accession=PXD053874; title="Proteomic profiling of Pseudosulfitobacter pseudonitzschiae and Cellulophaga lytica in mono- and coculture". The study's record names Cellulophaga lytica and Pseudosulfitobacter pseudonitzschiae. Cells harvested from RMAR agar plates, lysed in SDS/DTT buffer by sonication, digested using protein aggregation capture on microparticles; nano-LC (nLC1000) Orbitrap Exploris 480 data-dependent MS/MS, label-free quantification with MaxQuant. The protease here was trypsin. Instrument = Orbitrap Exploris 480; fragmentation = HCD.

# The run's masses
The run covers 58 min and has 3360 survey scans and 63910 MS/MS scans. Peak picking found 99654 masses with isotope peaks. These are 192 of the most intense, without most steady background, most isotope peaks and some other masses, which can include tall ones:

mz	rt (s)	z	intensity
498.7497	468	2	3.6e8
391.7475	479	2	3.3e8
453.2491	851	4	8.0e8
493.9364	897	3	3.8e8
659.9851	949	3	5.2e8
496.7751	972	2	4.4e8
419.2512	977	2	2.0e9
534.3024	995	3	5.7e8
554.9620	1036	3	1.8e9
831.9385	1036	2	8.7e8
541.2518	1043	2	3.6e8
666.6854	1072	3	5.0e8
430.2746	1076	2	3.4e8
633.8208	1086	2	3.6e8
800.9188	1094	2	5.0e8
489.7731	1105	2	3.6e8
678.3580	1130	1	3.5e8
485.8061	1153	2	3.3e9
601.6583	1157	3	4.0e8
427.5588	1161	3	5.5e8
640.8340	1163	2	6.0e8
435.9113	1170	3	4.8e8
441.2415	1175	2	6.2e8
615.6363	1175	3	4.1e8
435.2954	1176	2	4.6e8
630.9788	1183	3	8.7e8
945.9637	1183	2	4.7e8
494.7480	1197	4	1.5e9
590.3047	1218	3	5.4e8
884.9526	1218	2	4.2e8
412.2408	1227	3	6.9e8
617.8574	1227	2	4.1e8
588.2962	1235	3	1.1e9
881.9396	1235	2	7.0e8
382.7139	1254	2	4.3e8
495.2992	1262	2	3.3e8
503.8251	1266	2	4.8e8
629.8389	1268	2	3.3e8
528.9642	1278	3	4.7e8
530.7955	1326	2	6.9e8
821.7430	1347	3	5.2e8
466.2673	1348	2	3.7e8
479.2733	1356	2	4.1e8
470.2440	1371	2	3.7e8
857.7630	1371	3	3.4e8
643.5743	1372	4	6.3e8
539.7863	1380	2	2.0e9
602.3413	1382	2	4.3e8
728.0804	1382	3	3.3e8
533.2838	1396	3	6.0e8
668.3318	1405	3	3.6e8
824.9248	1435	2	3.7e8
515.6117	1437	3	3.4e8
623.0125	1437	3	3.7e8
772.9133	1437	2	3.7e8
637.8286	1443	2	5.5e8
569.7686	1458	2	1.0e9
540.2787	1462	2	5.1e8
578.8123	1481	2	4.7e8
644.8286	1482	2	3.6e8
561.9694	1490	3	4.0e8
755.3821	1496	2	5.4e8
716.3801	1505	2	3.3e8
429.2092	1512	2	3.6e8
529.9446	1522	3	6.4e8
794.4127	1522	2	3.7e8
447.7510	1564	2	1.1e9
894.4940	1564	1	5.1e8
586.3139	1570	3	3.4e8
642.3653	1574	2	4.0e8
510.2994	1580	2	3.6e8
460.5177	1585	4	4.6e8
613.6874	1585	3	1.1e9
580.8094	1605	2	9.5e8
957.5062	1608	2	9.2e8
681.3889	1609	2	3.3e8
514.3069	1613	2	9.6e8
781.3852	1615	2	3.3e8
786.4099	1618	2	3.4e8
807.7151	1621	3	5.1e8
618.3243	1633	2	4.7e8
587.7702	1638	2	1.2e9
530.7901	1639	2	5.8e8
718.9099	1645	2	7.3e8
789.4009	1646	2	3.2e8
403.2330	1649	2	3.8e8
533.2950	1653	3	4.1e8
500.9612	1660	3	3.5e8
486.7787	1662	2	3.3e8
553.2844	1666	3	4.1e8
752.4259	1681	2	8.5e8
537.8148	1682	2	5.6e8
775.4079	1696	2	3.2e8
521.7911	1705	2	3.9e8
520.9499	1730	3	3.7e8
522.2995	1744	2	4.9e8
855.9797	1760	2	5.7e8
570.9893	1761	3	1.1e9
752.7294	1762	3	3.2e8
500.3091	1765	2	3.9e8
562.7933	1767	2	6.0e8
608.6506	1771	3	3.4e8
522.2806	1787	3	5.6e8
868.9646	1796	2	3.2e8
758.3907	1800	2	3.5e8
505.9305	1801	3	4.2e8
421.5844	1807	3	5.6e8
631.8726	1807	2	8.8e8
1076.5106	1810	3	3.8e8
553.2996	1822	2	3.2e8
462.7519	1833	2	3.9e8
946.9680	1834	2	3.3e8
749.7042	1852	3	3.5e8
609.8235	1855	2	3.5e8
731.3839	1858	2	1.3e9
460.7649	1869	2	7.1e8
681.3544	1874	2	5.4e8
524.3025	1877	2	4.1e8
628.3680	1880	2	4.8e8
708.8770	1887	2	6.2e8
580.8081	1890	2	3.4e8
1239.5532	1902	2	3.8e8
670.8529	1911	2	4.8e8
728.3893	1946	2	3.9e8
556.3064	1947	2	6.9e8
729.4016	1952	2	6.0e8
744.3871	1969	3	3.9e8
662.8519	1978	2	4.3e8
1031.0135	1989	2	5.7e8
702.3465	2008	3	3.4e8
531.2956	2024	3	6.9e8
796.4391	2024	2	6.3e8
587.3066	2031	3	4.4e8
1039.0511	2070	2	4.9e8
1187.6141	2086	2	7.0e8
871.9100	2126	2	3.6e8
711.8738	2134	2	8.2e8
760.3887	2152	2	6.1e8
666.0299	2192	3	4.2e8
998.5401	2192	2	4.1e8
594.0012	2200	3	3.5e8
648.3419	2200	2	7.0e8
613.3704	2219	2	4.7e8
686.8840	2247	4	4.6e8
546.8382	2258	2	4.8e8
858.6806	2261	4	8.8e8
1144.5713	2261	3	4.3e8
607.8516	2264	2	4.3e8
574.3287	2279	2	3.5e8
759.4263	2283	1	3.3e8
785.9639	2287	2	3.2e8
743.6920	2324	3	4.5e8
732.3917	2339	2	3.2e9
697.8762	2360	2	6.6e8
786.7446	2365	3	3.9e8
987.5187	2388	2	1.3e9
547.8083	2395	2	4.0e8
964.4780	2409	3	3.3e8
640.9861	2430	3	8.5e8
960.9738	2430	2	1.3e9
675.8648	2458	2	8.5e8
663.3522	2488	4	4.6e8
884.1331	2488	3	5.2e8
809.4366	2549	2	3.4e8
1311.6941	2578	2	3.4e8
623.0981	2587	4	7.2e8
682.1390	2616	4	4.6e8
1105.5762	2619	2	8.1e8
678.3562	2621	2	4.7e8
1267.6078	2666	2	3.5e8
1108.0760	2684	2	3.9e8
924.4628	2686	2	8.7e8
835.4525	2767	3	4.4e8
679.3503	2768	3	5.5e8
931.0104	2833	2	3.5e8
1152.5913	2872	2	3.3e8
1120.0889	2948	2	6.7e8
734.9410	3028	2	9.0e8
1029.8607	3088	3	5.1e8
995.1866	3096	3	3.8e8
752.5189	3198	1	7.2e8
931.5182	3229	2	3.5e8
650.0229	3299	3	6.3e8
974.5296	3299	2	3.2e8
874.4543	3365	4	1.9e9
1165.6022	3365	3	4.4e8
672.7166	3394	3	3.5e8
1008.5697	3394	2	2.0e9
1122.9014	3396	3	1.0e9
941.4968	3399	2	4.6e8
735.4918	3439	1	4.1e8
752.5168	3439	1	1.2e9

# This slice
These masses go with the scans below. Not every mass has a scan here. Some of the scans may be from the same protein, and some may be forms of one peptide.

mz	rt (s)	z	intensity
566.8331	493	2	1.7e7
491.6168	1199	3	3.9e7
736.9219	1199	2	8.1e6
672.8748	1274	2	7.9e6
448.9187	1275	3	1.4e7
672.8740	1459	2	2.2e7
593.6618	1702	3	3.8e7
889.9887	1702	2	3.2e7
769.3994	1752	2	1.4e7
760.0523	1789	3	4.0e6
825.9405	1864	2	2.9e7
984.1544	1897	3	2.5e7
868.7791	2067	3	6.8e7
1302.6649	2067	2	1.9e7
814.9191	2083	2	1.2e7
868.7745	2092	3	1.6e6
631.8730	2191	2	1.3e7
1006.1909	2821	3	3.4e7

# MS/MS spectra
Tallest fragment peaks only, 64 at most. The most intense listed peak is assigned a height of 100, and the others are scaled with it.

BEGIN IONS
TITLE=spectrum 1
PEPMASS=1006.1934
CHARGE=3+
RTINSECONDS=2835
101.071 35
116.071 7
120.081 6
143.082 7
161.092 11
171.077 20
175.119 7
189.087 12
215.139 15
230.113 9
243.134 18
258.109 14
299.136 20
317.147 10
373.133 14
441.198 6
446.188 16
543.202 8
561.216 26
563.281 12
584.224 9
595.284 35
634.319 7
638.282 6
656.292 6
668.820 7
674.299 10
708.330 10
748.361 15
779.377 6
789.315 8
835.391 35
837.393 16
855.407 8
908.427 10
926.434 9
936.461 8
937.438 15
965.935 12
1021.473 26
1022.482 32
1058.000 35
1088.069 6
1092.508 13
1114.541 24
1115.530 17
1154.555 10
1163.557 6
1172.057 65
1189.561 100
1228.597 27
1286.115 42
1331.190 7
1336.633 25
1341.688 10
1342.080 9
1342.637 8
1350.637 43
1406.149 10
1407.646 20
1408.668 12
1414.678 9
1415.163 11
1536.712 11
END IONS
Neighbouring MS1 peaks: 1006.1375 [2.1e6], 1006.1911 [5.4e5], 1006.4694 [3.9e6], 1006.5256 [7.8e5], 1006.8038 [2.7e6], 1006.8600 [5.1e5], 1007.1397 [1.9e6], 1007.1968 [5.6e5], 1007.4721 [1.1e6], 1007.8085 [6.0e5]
Plausible peptides: {"ELIDNSGLDVQSAVQFQEAADKVKEVLA": 0.60}
Labelled peaks: Imm-Q 101.071 | b2 243.134 | a2 215.139 | b13 1342.637 | y25^2 1331.190 | Imm-F 120.081 | y20^2 1088.069
Apparently also in the isolation window: STQEDIDLALDAAHEAFPAWSNASATER [z=3] - y1 175.119 | b2 189.087 | b3 317.147 | b4 446.188 | b5 561.216 | y5 563.281 | y6 634.319 | b6 674.299 | y7 748.361 | y8 835.391 | y9 1021.473 | y10 1092.508 | y11 1189.561 | y12 1336.633 | y14 1536.712

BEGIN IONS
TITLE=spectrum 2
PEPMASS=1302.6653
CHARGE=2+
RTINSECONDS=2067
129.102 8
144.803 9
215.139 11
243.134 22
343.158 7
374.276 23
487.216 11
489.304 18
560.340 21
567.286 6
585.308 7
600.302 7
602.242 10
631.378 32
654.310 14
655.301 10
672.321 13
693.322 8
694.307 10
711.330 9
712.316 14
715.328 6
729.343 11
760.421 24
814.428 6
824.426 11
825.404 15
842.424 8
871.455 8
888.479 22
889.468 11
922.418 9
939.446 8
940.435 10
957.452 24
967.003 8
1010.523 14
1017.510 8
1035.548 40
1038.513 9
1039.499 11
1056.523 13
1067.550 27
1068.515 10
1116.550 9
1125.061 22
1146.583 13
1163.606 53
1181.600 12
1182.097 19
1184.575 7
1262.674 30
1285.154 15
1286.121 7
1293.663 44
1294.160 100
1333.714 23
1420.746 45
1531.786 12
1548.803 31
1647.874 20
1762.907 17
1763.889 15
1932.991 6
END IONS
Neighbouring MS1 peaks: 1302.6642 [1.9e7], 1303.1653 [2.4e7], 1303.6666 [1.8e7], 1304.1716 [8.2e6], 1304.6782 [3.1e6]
Plausible peptides: {"ELIDNSGLDVQSAVQFQEAADKVK": 0.99}
Labelled peaks: precursor-NH3^2 1294.160 | y10 1163.606 | y13 1420.746 | precursor-H2O^2 1293.663 | y9 1035.548 | y6 631.378 | y14 1548.803 | y11 1262.674 | y20^2 1067.550 | y7 760.421 | b9 957.452 | y12 1333.714 | y3 374.276 | b2 243.134 | y8 888.479 | y21^2 1125.061 | y5 560.340 | y15 1647.874 | y22^2 13C 1182.097 | y4 489.304 | y16 1762.907 | b8-NH3 825.404 | b7-NH3 712.316 | y19^2 1010.523 | b6-H2O 654.310 | b10 1056.523 | y10-NH3 1146.583 | b6 672.321 | y14-NH3 1531.786 | y22^2 1181.600 | a2 215.139 | b10-NH3 1039.499 | b7 729.343 | b9-NH3 940.435 | b10-H2O 1038.513 | y21-NH3^2 1116.550 | b7-H2O 711.330 | b9-H2O 939.446 | y8-NH3 871.455 | y18^2 967.003 | y1-H2O 129.102 | b8 842.424 | b11 1184.575 | a8 814.428 | y18 1932.991

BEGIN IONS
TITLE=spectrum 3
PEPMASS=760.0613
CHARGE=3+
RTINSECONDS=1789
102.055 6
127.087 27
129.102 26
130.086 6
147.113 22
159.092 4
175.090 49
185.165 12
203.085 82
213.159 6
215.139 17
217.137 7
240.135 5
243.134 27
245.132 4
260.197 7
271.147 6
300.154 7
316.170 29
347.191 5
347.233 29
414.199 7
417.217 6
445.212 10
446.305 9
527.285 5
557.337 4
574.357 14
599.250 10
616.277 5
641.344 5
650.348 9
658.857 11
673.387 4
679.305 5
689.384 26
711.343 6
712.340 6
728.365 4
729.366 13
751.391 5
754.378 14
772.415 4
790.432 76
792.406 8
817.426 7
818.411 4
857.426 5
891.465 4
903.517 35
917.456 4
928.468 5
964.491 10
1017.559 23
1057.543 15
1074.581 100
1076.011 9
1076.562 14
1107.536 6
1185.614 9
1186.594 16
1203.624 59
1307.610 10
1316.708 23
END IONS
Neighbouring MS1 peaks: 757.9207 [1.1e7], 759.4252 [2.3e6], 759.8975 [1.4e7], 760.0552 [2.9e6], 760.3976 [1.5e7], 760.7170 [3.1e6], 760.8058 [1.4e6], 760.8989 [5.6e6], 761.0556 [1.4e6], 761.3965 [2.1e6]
Plausible peptides: none found
Several fragments fit a peptide of similar m/z: AMLEGNLTDQVSLK [z=2] - y1 147.113 | b2 203.085 | y2 260.197 | b3 316.170 | b4 445.212 | y5 574.357 | b6 616.277 | y6 689.384 | y7 790.432 | y8 903.517 | y9 1017.559 | y10 1074.581 | y11 1203.624 | y12 1316.708

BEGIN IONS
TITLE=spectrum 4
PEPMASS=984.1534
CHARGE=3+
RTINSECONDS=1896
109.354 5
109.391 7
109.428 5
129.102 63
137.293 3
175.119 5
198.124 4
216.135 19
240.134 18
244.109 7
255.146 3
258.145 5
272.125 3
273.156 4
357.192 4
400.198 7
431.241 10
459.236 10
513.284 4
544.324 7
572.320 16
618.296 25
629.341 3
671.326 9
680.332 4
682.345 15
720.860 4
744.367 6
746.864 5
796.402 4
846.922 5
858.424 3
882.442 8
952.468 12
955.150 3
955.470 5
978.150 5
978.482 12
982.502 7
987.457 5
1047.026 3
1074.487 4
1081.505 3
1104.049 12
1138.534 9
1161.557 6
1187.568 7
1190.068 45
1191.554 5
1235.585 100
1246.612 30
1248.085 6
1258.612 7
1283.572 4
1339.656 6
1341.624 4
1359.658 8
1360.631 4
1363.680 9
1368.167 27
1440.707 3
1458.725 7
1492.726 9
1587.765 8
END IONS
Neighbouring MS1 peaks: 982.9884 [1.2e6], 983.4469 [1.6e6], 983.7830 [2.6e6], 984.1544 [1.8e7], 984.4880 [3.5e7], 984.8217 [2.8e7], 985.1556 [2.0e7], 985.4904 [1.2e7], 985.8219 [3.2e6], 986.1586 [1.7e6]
Plausible peptides: {"HAVSMLSLSNAFEAEEVEEFDGRVRK": 0.55}
Labelled peaks: y1-H2O 129.102 | y11^2 682.345 | precursor-H2O^3 13C 978.482 | y11 1363.680 | y12 1492.726 | b12 1258.612 | precursor-H2O^3 978.150 | y12^2 746.864

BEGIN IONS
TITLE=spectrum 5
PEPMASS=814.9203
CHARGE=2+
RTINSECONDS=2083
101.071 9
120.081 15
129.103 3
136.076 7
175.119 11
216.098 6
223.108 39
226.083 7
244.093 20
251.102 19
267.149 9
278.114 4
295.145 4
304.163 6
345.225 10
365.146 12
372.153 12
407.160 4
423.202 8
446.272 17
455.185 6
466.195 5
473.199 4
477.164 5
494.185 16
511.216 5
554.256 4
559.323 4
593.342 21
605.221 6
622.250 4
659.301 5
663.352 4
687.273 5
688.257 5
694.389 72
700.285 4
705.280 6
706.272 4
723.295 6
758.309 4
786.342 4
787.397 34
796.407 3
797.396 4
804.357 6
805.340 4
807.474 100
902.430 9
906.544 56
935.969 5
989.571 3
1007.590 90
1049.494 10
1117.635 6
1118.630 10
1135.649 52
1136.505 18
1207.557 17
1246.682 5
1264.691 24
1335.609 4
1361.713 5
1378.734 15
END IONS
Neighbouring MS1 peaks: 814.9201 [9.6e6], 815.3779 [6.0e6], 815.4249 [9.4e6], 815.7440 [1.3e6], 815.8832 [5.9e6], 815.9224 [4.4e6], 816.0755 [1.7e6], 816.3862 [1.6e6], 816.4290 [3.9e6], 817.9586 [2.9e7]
Plausible peptides: {"SYNEQTVITFTGLR": 0.99}
Labelled peaks: y7 807.474 | y9 1007.590 | y6 694.389 | y8 906.544 | y10 1135.649 | a2 223.108 | y11 1264.691 | y5 593.342 | int NE 244.093 | b2 251.102 | y4 446.272 | b4 494.185 | Imm-F 120.081 | y12 1378.734 | b3 365.146 | int NEQ 372.153 | y1 175.119 | y3 345.225 | y10-NH3 1118.630 | Imm-Q 101.071 | int NE-H2O 226.083 | Imm-Y 136.076 | y10-H2O 1117.635 | int NE-CO 216.098 | b7-H2O 804.357 | b6 723.295 | b5-NH3 605.221 | b6-H2O 705.280 | a4 466.195 | y11-H2O 1246.682 | y12-NH3 1361.713 | b4-NH3 477.164 | int YNE 407.160 | int NEQT 473.199 | int YN 278.114 | b5 622.250 | y10-H2O^2 559.323 | b6-NH3 706.272 | b7-NH3 805.340 | y9-H2O 989.571
Apparently also in the isolation window: FFQASFDPDELGTR [z=2] - b2 295.145 | b3 423.202 | y7 787.397 | y9 1049.494 | y11 1207.557

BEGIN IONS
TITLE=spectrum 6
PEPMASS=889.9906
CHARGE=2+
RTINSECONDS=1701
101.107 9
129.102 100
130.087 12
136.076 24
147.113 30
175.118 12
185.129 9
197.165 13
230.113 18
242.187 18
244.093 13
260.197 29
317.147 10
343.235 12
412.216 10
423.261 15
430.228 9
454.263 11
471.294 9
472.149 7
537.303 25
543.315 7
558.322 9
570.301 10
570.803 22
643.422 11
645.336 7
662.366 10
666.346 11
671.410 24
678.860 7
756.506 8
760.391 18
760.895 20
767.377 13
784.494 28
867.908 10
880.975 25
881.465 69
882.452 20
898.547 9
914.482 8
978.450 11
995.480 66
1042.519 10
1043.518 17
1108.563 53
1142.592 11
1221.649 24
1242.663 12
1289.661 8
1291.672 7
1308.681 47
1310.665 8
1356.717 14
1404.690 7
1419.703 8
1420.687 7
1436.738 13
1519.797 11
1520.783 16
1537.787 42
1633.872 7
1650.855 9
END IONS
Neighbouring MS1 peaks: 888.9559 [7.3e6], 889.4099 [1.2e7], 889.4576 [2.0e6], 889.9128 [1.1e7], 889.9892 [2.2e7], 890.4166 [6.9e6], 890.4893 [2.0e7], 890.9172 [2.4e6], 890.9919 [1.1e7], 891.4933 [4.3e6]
Plausible peptides: {"KITQSLINNTENYLK": 0.99}
Labelled peaks: y1-H2O 129.102 | y8 995.480 | y9 1108.563 | y11 1308.681 | y13 1537.787 | y1 147.113 | y2 260.197 | b7 784.494 | y4 537.303 | precursor-H2O^2 880.975 | b6 671.410 | y10 1221.649 | Imm-Y 136.076 | b13^2 13C 760.895 | b2 242.187 | int TQ 230.113 | b13^2 760.391 | y3 423.261 | b12 1356.717 | y12 1436.738 | int EN 244.093 | b3 343.235 | b11 1242.663 | y1-NH3 130.087 | y5 666.346 | b4-NH3 454.263 | y8-NH3 978.450 | int TQS 317.147 | a1 101.107 | b4 471.294 | int ITQS 430.228 | b5 558.322 | y12-NH3 1419.703 | b12^2 678.860

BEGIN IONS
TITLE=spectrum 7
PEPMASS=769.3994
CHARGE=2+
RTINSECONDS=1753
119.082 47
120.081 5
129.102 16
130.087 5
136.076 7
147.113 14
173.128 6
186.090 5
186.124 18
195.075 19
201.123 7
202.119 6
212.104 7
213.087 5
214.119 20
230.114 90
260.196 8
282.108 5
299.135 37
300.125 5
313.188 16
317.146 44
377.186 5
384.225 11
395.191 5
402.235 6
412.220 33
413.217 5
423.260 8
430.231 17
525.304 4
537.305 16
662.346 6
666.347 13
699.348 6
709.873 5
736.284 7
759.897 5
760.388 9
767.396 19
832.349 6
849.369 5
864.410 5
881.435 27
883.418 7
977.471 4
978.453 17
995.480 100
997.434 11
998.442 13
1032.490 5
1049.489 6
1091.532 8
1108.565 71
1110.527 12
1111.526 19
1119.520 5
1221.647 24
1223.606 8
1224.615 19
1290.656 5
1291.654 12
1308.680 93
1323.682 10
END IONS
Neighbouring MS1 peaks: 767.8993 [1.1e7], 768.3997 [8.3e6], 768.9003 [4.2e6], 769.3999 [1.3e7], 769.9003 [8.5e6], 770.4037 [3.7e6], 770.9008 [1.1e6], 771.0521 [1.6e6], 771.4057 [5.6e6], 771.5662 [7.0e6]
Relative to scan 6, this peptide measures about 241.18 Da lighter. Recurring here: scan 6's y2, y3, y4, y5, y8, y9, y10 and y11. Moved by the same mass: that scan's b4 to 230.114 (b2 here), b5 to 317.146 (b3 here), b6 to 430.231 (b4 here).
Plausible peptides: {"TQSLINNTENYLK": 0.99}
Labelled peaks: y8 995.480 | y11 1308.680 | b2 230.114 | y9 1108.565 | b3 317.146 | b3-H2O 299.135 | b4-H2O 412.220 | y7 881.435 | y10 1221.647 | y6 767.396 | b4 430.231 | y8-NH3 978.453 | y1-H2O 129.102 | y4 537.305 | y1 147.113 | y5 666.347 | y11-NH3 1291.654 | precursor-H2O^2 760.388 | y2 260.196 | y3 423.260 | y9-NH3 1091.532 | b2-H2O 212.104 | int SL 201.123 | Imm-Y 136.076 | a2 202.119 | a4 402.235 | int SL-CO 173.128 | b2-NH3 213.087 | y7-NH3 864.410 | y12-H2O^2 709.873 | y1-NH3 130.087 | y8-H2O 977.471 | b5-H2O 525.304

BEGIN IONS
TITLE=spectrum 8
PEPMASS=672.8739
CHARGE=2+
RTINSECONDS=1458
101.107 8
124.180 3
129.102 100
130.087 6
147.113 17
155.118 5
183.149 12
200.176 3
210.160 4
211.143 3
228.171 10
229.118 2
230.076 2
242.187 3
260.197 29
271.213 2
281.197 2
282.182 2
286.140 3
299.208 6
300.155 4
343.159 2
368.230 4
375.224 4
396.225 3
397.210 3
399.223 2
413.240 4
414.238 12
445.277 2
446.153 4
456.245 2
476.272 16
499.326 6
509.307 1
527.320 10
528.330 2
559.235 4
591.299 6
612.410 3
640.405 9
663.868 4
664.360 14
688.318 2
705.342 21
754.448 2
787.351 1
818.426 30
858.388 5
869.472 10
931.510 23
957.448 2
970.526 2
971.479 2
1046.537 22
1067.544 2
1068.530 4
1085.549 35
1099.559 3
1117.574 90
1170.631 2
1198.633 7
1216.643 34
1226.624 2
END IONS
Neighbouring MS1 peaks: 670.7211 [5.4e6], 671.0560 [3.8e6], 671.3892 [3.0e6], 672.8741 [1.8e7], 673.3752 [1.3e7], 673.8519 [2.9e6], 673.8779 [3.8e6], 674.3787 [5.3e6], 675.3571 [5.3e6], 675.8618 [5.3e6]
Plausible peptides: {"KVADIINDTDLK": 0.99}
Labelled peaks: y1-H2O 129.102 | y10 1117.574 | b10 1085.549 | y11 1216.643 | y7 818.426 | y2 260.197 | y8 931.510 | y9 1046.537 | y6 705.342 | y1 147.113 | y4 476.272 | precursor-NH3^2 664.360 | b4 414.238 | b5 527.320 | b2 228.171 | b8 869.472 | b6 640.405 | a1 101.107 | b11 1198.633 | b3 299.208 | y5 591.299 | y1-NH3 130.087 | a5 499.326 | b2-H2O 210.160 | precursor-H2O^2 663.868 | y3 375.224 | int NDTD 446.153 | b10-NH3 1068.530 | int ADII 413.240 | int ADI 300.155 | b2-NH3 211.143 | b4-H2O 396.225 | a2 200.176 | b4-NH3 397.210 | y10-H2O 1099.559 | y2-H2O 242.187 | a6 612.410 | int VAD 286.140 | b7 754.448 | int VADI 399.223 | b10-H2O 1067.544 | b9 970.526 | b3-H2O 281.197 | y6-NH3 688.318 | a11 1170.631 | int DI 229.118 | b3-NH3 282.182 | a3 271.213 | int ND 230.076 | int IND 343.159 | int DIIN 456.245 | b5-H2O 509.307

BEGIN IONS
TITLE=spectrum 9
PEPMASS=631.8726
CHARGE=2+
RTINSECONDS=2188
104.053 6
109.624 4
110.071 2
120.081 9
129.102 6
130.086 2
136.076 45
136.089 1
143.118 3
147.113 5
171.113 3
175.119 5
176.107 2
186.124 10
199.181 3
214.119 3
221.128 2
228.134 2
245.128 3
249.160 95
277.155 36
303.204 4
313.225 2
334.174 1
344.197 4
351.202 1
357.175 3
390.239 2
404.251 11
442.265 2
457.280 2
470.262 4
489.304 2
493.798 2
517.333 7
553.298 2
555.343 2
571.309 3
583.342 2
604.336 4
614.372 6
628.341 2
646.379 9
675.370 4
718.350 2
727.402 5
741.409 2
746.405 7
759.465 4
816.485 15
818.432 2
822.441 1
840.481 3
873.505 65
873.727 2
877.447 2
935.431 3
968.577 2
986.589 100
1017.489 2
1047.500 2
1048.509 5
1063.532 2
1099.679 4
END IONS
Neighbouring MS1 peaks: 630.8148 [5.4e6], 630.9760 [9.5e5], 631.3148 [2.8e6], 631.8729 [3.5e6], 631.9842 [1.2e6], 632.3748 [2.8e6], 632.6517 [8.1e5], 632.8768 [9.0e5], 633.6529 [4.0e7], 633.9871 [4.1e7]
Plausible peptides: {"YILGGLEITGVK": 0.99}
Labelled peaks: y10 986.589 | a2 249.160 | y9 873.505 | Imm-Y 136.076 | b2 277.155 | y8 816.485 | y4 404.251 | y6 646.379 | y5 517.333 | b7 746.405 | y1-H2O 129.102 | y1 147.113 | y7 759.465 | y11 1099.679 | y3 303.204 | int LG 171.113 | int LG-CO 143.118 | int GGLE 357.175 | y10^2 493.798 | int LGG 228.134 | y10-H2O 968.577 | y1-NH3 130.086 | b3 390.239

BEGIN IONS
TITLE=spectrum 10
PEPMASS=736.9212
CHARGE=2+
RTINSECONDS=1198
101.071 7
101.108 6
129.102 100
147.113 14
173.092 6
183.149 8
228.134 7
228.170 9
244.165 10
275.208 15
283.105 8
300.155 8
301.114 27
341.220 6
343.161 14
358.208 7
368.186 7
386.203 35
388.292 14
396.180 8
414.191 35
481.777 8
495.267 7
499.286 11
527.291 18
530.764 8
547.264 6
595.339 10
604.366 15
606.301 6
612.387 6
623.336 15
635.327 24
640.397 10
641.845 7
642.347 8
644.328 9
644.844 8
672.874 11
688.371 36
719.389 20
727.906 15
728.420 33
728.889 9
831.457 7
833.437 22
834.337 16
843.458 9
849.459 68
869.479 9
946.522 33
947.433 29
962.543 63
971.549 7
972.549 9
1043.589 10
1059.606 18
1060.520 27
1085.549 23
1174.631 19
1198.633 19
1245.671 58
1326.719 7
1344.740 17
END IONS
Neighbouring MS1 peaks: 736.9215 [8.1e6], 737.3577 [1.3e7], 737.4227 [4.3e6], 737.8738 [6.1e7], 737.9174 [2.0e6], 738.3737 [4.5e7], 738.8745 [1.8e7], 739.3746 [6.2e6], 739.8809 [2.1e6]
Relative to scan 8, the neutral mass is about 128.09 Da heavier. Recurring here: that scan's b2, b6, b8, b10, b11 and y1. Shifted by that mass: that scan's y2 to 388.292 (y3 here), y4 to 604.366 (y5 here), y5 to 719.389 (y6 here), y6 to 833.437 (y7 here), y7 to 946.522 (y8 here).
Plausible peptides: {"KVADIINDTDLKK": 0.99}
Labelled peaks: y1-H2O 129.102 | y11 1245.671 | y8 946.522 | b10 1085.549 | y7 833.437 | y6 719.389 | b11 1198.633 | y10 1174.631 | y9 1059.606 | y12 1344.740 | y11^2 623.336 | y5 604.366 | y2 275.208 | y1 147.113 | int IND 343.161 | y3 388.292 | y12^2 672.874 | b6 640.397 | b2 228.170 | b8 869.479 | int ADI 300.155 | b12 1326.719 | int IIN 341.220 | a1 101.108

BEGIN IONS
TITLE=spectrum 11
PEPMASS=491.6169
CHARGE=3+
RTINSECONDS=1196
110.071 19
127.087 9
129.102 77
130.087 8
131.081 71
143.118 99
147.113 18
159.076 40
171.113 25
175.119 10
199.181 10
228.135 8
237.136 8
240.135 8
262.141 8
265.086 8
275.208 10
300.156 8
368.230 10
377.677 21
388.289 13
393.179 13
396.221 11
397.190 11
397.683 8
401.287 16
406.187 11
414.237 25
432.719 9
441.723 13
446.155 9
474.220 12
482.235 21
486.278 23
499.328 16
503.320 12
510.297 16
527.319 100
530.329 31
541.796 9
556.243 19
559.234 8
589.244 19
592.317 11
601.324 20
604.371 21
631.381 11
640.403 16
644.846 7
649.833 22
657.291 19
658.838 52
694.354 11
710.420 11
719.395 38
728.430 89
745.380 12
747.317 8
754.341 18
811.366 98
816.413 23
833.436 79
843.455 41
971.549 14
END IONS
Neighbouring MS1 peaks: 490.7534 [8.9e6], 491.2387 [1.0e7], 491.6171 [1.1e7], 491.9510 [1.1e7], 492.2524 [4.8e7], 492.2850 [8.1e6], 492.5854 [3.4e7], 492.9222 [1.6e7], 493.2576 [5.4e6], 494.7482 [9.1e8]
The same neutral mass as scan 10, in a different charge state and at about the same time. The peaks in common include scan 10's b6, y1, y2, y3, y5, y6 and y7.
Plausible peptides: {"KVADIINDTDLKK": 0.99}
Labelled peaks: b5 527.319 | y7 833.436 | y1-H2O 129.102 | y6 719.395 | b4 414.237 | y7-NH3 816.413 | y5 604.371 | y1 147.113 | b5-NH3 510.297 | a5 499.328 | b6 640.403 | y3 388.289 | y4 503.320 | b4-H2O 396.221 | y2 275.208 | int NDTD 446.155 | y1-NH3 130.087 | int ADI 300.156
Apparently also in the isolation window: SADTEKDPTEILR [z=3] - b2 159.076 | y1 175.119 | y3 401.287 | y4 530.329 | y5 631.381 | y6 728.430 | b7 747.317 | y7 843.455 | y8 971.549

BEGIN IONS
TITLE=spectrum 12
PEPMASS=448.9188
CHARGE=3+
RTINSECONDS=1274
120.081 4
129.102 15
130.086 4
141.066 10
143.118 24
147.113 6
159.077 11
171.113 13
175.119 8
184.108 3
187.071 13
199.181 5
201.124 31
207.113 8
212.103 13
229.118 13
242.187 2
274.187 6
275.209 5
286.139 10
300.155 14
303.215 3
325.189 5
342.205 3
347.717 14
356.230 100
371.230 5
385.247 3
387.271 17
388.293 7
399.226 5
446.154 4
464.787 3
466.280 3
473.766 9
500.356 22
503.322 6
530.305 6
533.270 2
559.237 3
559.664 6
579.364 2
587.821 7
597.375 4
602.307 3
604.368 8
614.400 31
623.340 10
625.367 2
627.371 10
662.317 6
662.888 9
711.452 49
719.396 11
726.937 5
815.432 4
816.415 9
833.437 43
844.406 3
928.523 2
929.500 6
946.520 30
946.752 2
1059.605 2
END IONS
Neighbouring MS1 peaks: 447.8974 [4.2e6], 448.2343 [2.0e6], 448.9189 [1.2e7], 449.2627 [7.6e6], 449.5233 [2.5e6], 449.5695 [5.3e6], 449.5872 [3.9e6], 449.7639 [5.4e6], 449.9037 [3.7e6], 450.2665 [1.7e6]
Against scan 10, the neutral mass is about 128.09 Da lighter. Recurring here: scan 10's y2, y3, y5, y6, y7, y8, y9 and y11^2.
Plausible peptides: {"VADIINDTDLKK": 0.99}
Labelled peaks: y7 833.437 | y8 946.520 | a2 143.118 | y1-H2O 129.102 | int ADI 300.155 | b2 171.113 | y6 719.396 | y11^2 623.340 | b3 286.139 | y8^2 473.766 | y7-NH3 816.415 | y5 604.368 | y3 388.293 | y10^2 587.821 | y1 147.113 | y4 503.322 | y8-NH3 929.500 | y9^2 530.305 | y2 275.209 | a4 371.230 | b4 399.226 | int NDTD 446.154 | y7-H2O 815.432 | y1-NH3 130.086 | int DII 342.205 | y9 1059.605 | y8-H2O 928.523
Apparently also in the isolation window: ADPNILVR [z=2] - y1 175.119 | b2 187.071 | y2 274.187 | y3 387.271 | y4 500.356 | y5 614.400 | y6 711.452

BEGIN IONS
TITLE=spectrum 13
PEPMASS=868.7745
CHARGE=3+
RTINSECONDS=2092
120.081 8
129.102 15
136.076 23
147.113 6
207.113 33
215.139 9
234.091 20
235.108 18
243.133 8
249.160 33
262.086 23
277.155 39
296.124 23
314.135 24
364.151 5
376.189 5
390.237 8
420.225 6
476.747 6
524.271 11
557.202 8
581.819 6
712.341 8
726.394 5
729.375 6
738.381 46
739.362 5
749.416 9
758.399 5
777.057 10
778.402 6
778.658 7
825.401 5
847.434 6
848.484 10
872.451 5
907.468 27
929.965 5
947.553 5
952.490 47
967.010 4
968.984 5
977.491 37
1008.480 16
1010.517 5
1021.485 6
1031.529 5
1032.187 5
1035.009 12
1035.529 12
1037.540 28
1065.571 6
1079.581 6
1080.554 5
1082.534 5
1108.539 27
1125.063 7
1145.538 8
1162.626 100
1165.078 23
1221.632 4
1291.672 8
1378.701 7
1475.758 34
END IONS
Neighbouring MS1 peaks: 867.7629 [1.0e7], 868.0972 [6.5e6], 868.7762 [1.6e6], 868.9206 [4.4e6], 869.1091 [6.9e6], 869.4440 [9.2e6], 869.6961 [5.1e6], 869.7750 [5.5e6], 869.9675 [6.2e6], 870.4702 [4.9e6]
The same neutral mass as scan 2, at another charge and at about the same time. Recurring here: that scan's b2, y9, y18^2, y19^2 and y21^2.
Plausible peptides: {"ELIDNSGLDVQSAVQFQEAADKVK": 0.90}
Labelled peaks: y1-H2O 129.102 | y9 1035.529 | a2 215.139 | Imm-F 120.081 | b2 243.133 | y21^2 1125.063 | y1 147.113 | y19^2 1010.517 | b8-NH3 825.401 | y17-NH3^2 929.965 | y18^2 967.010

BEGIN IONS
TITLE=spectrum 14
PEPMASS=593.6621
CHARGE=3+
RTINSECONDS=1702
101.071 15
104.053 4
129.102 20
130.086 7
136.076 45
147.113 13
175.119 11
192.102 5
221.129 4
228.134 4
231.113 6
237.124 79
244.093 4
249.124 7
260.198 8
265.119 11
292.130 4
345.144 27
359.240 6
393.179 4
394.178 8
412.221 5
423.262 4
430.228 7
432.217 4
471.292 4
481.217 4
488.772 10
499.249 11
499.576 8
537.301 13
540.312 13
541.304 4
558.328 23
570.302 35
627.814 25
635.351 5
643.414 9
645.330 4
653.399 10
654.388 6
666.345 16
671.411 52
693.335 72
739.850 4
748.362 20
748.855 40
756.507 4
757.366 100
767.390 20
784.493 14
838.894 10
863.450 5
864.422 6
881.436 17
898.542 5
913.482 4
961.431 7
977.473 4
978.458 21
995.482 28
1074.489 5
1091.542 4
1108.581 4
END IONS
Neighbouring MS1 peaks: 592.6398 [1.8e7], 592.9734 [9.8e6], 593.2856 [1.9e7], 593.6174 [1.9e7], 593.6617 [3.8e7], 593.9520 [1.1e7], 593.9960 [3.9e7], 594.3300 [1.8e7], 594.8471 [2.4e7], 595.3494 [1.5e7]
The same neutral mass as scan 6, in a different charge state and at about the same time. Shared peaks include scan 6's b7, y1, y2, y3, y4, y5, y8 and y9.
Plausible peptides: {"KITQSLINNTENYLK": 0.99}
Labelled peaks: b6 671.411 | Imm-Y 136.076 | y8 995.482 | int NTE 345.144 | b5 558.328 | y8-NH3 978.458 | y1-H2O 129.102 | y6 767.390 | y7 881.436 | y5 666.345 | Imm-Q 101.071 | b7 784.493 | y1 147.113 | y4 537.301 | b5-H2O 540.312 | b6-H2O 653.399 | a6 643.414 | y2 260.198 | y1-NH3 130.086 | int ITQS 430.228 | y7-NH3 864.422 | b6-NH3 654.388 | b8 898.542 | y3 423.262 | y9 1108.581 | b4 471.292 | y8-H2O 977.473 | b5-NH3 541.304 | y9-NH3 1091.542 | y7-H2O^2 432.217

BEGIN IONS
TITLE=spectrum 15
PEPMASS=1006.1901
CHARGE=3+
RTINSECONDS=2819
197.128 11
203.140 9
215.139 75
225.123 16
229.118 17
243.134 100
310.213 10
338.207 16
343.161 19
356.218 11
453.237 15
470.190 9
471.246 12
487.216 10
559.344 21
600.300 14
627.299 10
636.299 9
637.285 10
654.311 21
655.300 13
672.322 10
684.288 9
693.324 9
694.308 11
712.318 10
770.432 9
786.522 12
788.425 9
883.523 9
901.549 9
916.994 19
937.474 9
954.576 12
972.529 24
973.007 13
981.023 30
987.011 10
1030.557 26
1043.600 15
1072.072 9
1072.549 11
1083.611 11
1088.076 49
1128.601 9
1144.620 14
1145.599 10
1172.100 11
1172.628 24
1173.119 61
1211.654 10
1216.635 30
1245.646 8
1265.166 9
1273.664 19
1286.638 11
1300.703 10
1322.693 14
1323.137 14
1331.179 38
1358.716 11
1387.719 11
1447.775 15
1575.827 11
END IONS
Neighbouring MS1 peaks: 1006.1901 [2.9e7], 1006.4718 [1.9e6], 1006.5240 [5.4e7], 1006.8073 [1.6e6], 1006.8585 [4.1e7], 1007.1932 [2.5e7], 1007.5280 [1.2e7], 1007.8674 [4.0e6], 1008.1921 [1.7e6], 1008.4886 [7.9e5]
Relative to scan 2, the neutral mass is about 412.23 Da heavier. Recurring here: scan 2's b2 and b6. Moved by the same mass: that scan's y3 to 786.522 (y7 here), y4 to 901.549 (y8 here), y6 to 1043.600 (y10 here), y8 to 1300.703 (y12 here), y9 to 1447.775 (y13 here).
Plausible peptides: {"ELIDNSGLDVQSAVQFQEAADKVKEVLA": 0.99}
Labelled peaks: b2 243.134 | a2 215.139 | y22^2 1173.119 | y20^2 1088.076 | y25^2 1331.179 | y18^2 981.023 | y23^2 1216.635 | y19^2 1030.557 | y5 559.344 | b6-H2O 654.311 | y24^2 1273.664 | int IDN 343.161 | y17^2 916.994 | int ID 229.118 | b3-H2O 338.207 | b2-H2O 225.123 | b4-H2O 453.237 | y13 1447.775 | y10 1043.600 | y21^2 1144.620 | b6-NH3 655.300 | y9-H2O 954.576 | y7 786.522 | b4 471.246 | y26^2 1387.719 | y14 1575.827 | b3 356.218 | y12 1300.703 | b6 672.322 | b7-NH3 712.318 | y8 901.549 | y2 203.140 | y8-H2O 883.523 | y24-NH3^2 1265.166 | y14^2 788.425

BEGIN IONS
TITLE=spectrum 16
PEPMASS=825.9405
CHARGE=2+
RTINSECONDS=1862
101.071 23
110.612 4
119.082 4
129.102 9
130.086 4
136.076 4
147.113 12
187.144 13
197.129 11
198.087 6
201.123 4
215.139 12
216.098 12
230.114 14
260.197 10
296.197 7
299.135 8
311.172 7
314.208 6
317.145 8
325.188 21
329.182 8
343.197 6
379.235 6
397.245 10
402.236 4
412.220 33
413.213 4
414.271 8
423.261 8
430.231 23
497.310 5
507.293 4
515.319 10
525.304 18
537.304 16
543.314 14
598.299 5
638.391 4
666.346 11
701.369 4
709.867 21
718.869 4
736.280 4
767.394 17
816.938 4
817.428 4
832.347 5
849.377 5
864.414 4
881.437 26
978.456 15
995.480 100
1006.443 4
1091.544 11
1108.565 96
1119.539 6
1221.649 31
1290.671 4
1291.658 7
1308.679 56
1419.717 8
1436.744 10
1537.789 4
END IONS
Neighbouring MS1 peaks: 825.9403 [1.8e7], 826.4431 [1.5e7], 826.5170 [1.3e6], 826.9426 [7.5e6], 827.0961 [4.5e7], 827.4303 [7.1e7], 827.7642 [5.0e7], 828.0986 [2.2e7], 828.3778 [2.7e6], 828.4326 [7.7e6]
Relative to scan 7, the neutral mass is about 113.08 Da heavier. Recurring here: that scan's y4, y5, y6, y7, y8, y9, y10 and y11. Moved by the same mass: that scan's b2 to 343.197 (b3 here), b3 to 430.231 (b4 here), b4 to 543.314 (b5 here).
Plausible peptides: {"ITQSLINNTENYLK": 0.99}
Labelled peaks: y8 995.480 | y9 1108.565 | y11 1308.679 | b4-H2O 412.220 | y10 1221.649 | y7 881.437 | b4 430.231 | Imm-Q 101.071 | y12-H2O^2 709.867 | b3-H2O 325.188 | b5-H2O 525.304 | y6 767.394 | y4 537.304 | y8-NH3 978.456 | int TQ 230.114 | b5 543.314 | a2 187.144 | y1 147.113 | int QS 216.098 | b2 215.139 | b2-H2O 197.129 | y9-NH3 1091.544 | y5 666.346 | y12 1436.744 | a5 515.319 | y2 260.197 | y1-H2O 129.102 | int TQS-H2O 299.135 | y12-NH3 1419.717 | y3 423.261 | int TQS 317.145 | int QSL 329.182 | y11-NH3 1291.658 | int QSL-H2O 311.172 | int SLI-H2O 296.197 | int QS-H2O 198.087 | b3 343.197 | int SLI 314.208 | y7-NH3 864.414 | precursor-NH3^2 817.428 | y11-H2O 1290.671 | int SL 201.123 | y1-NH3 130.086 | precursor-H2O^2 816.938 | Imm-Y 136.076 | y13 1537.789 | b6-H2O 638.391 | a4 402.236 | y12^2 718.869

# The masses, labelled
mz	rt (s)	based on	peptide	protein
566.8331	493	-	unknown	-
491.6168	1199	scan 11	KVADIINDTDLKK	Outer membrane protein assembly complex, YaeT protein (F0RD67)
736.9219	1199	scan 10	KVADIINDTDLKK	Outer membrane protein assembly complex, YaeT protein (F0RD67)
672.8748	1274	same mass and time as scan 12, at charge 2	VADIINDTDLKK	Outer membrane protein assembly complex, YaeT protein (F0RD67)
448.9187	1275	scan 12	VADIINDTDLKK	Outer membrane protein assembly complex, YaeT protein (F0RD67)
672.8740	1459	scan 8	KVADIINDTDLK	Outer membrane protein assembly complex, YaeT protein (F0RD67)
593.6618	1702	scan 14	KITQSLINNTENYLK	Outer membrane protein assembly complex, YaeT protein (F0RD67)
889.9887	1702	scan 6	KITQSLINNTENYLK	Outer membrane protein assembly complex, YaeT protein (F0RD67)
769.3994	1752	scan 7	TQSLINNTENYLK	Outer membrane protein assembly complex, YaeT protein (F0RD67)
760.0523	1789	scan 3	unknown	-
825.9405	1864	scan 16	ITQSLINNTENYLK	Outer membrane protein assembly complex, YaeT protein (F0RD67)
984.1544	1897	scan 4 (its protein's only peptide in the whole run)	HAVSMLSLSNAFEAEEVEEFDGRVRK (uncertain)	ligA, if the peptide is right (rests on one peptide)
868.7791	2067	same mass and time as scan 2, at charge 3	ELIDNSGLDVQSAVQFQEAADKVK	sucC
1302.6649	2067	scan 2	ELIDNSGLDVQSAVQFQEAADKVK	sucC
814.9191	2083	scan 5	SYNEQTVITFTGLR	Outer membrane protein assembly complex, YaeT protein (F0RD67)
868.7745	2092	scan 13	ELIDNSGLDVQSAVQFQEAADKVK	sucC
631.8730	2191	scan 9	YILGGLEITGVK	Outer membrane protein assembly complex, YaeT protein (F0RD67)
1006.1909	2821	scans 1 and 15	ELIDNSGLDVQSAVQFQEAADKVKEVLA	sucC

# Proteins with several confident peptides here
- Scans 2, 13 and 15: 2 peptides of Succinate--CoA ligase [ADP-forming] subunit beta (sucC, F0RFX9). These scans cover residues 369-396 of its 396 residues. Scan 1 may belong here too.
- Scans 5, 6, 7, 8, 9, 10, 11, 12, 14 and 16: 8 peptides of Outer membrane protein assembly complex, YaeT protein (Celly_1946, F0RD67). These scans cover residues 46-71, 135-147 and 150-164 of its 873 residues.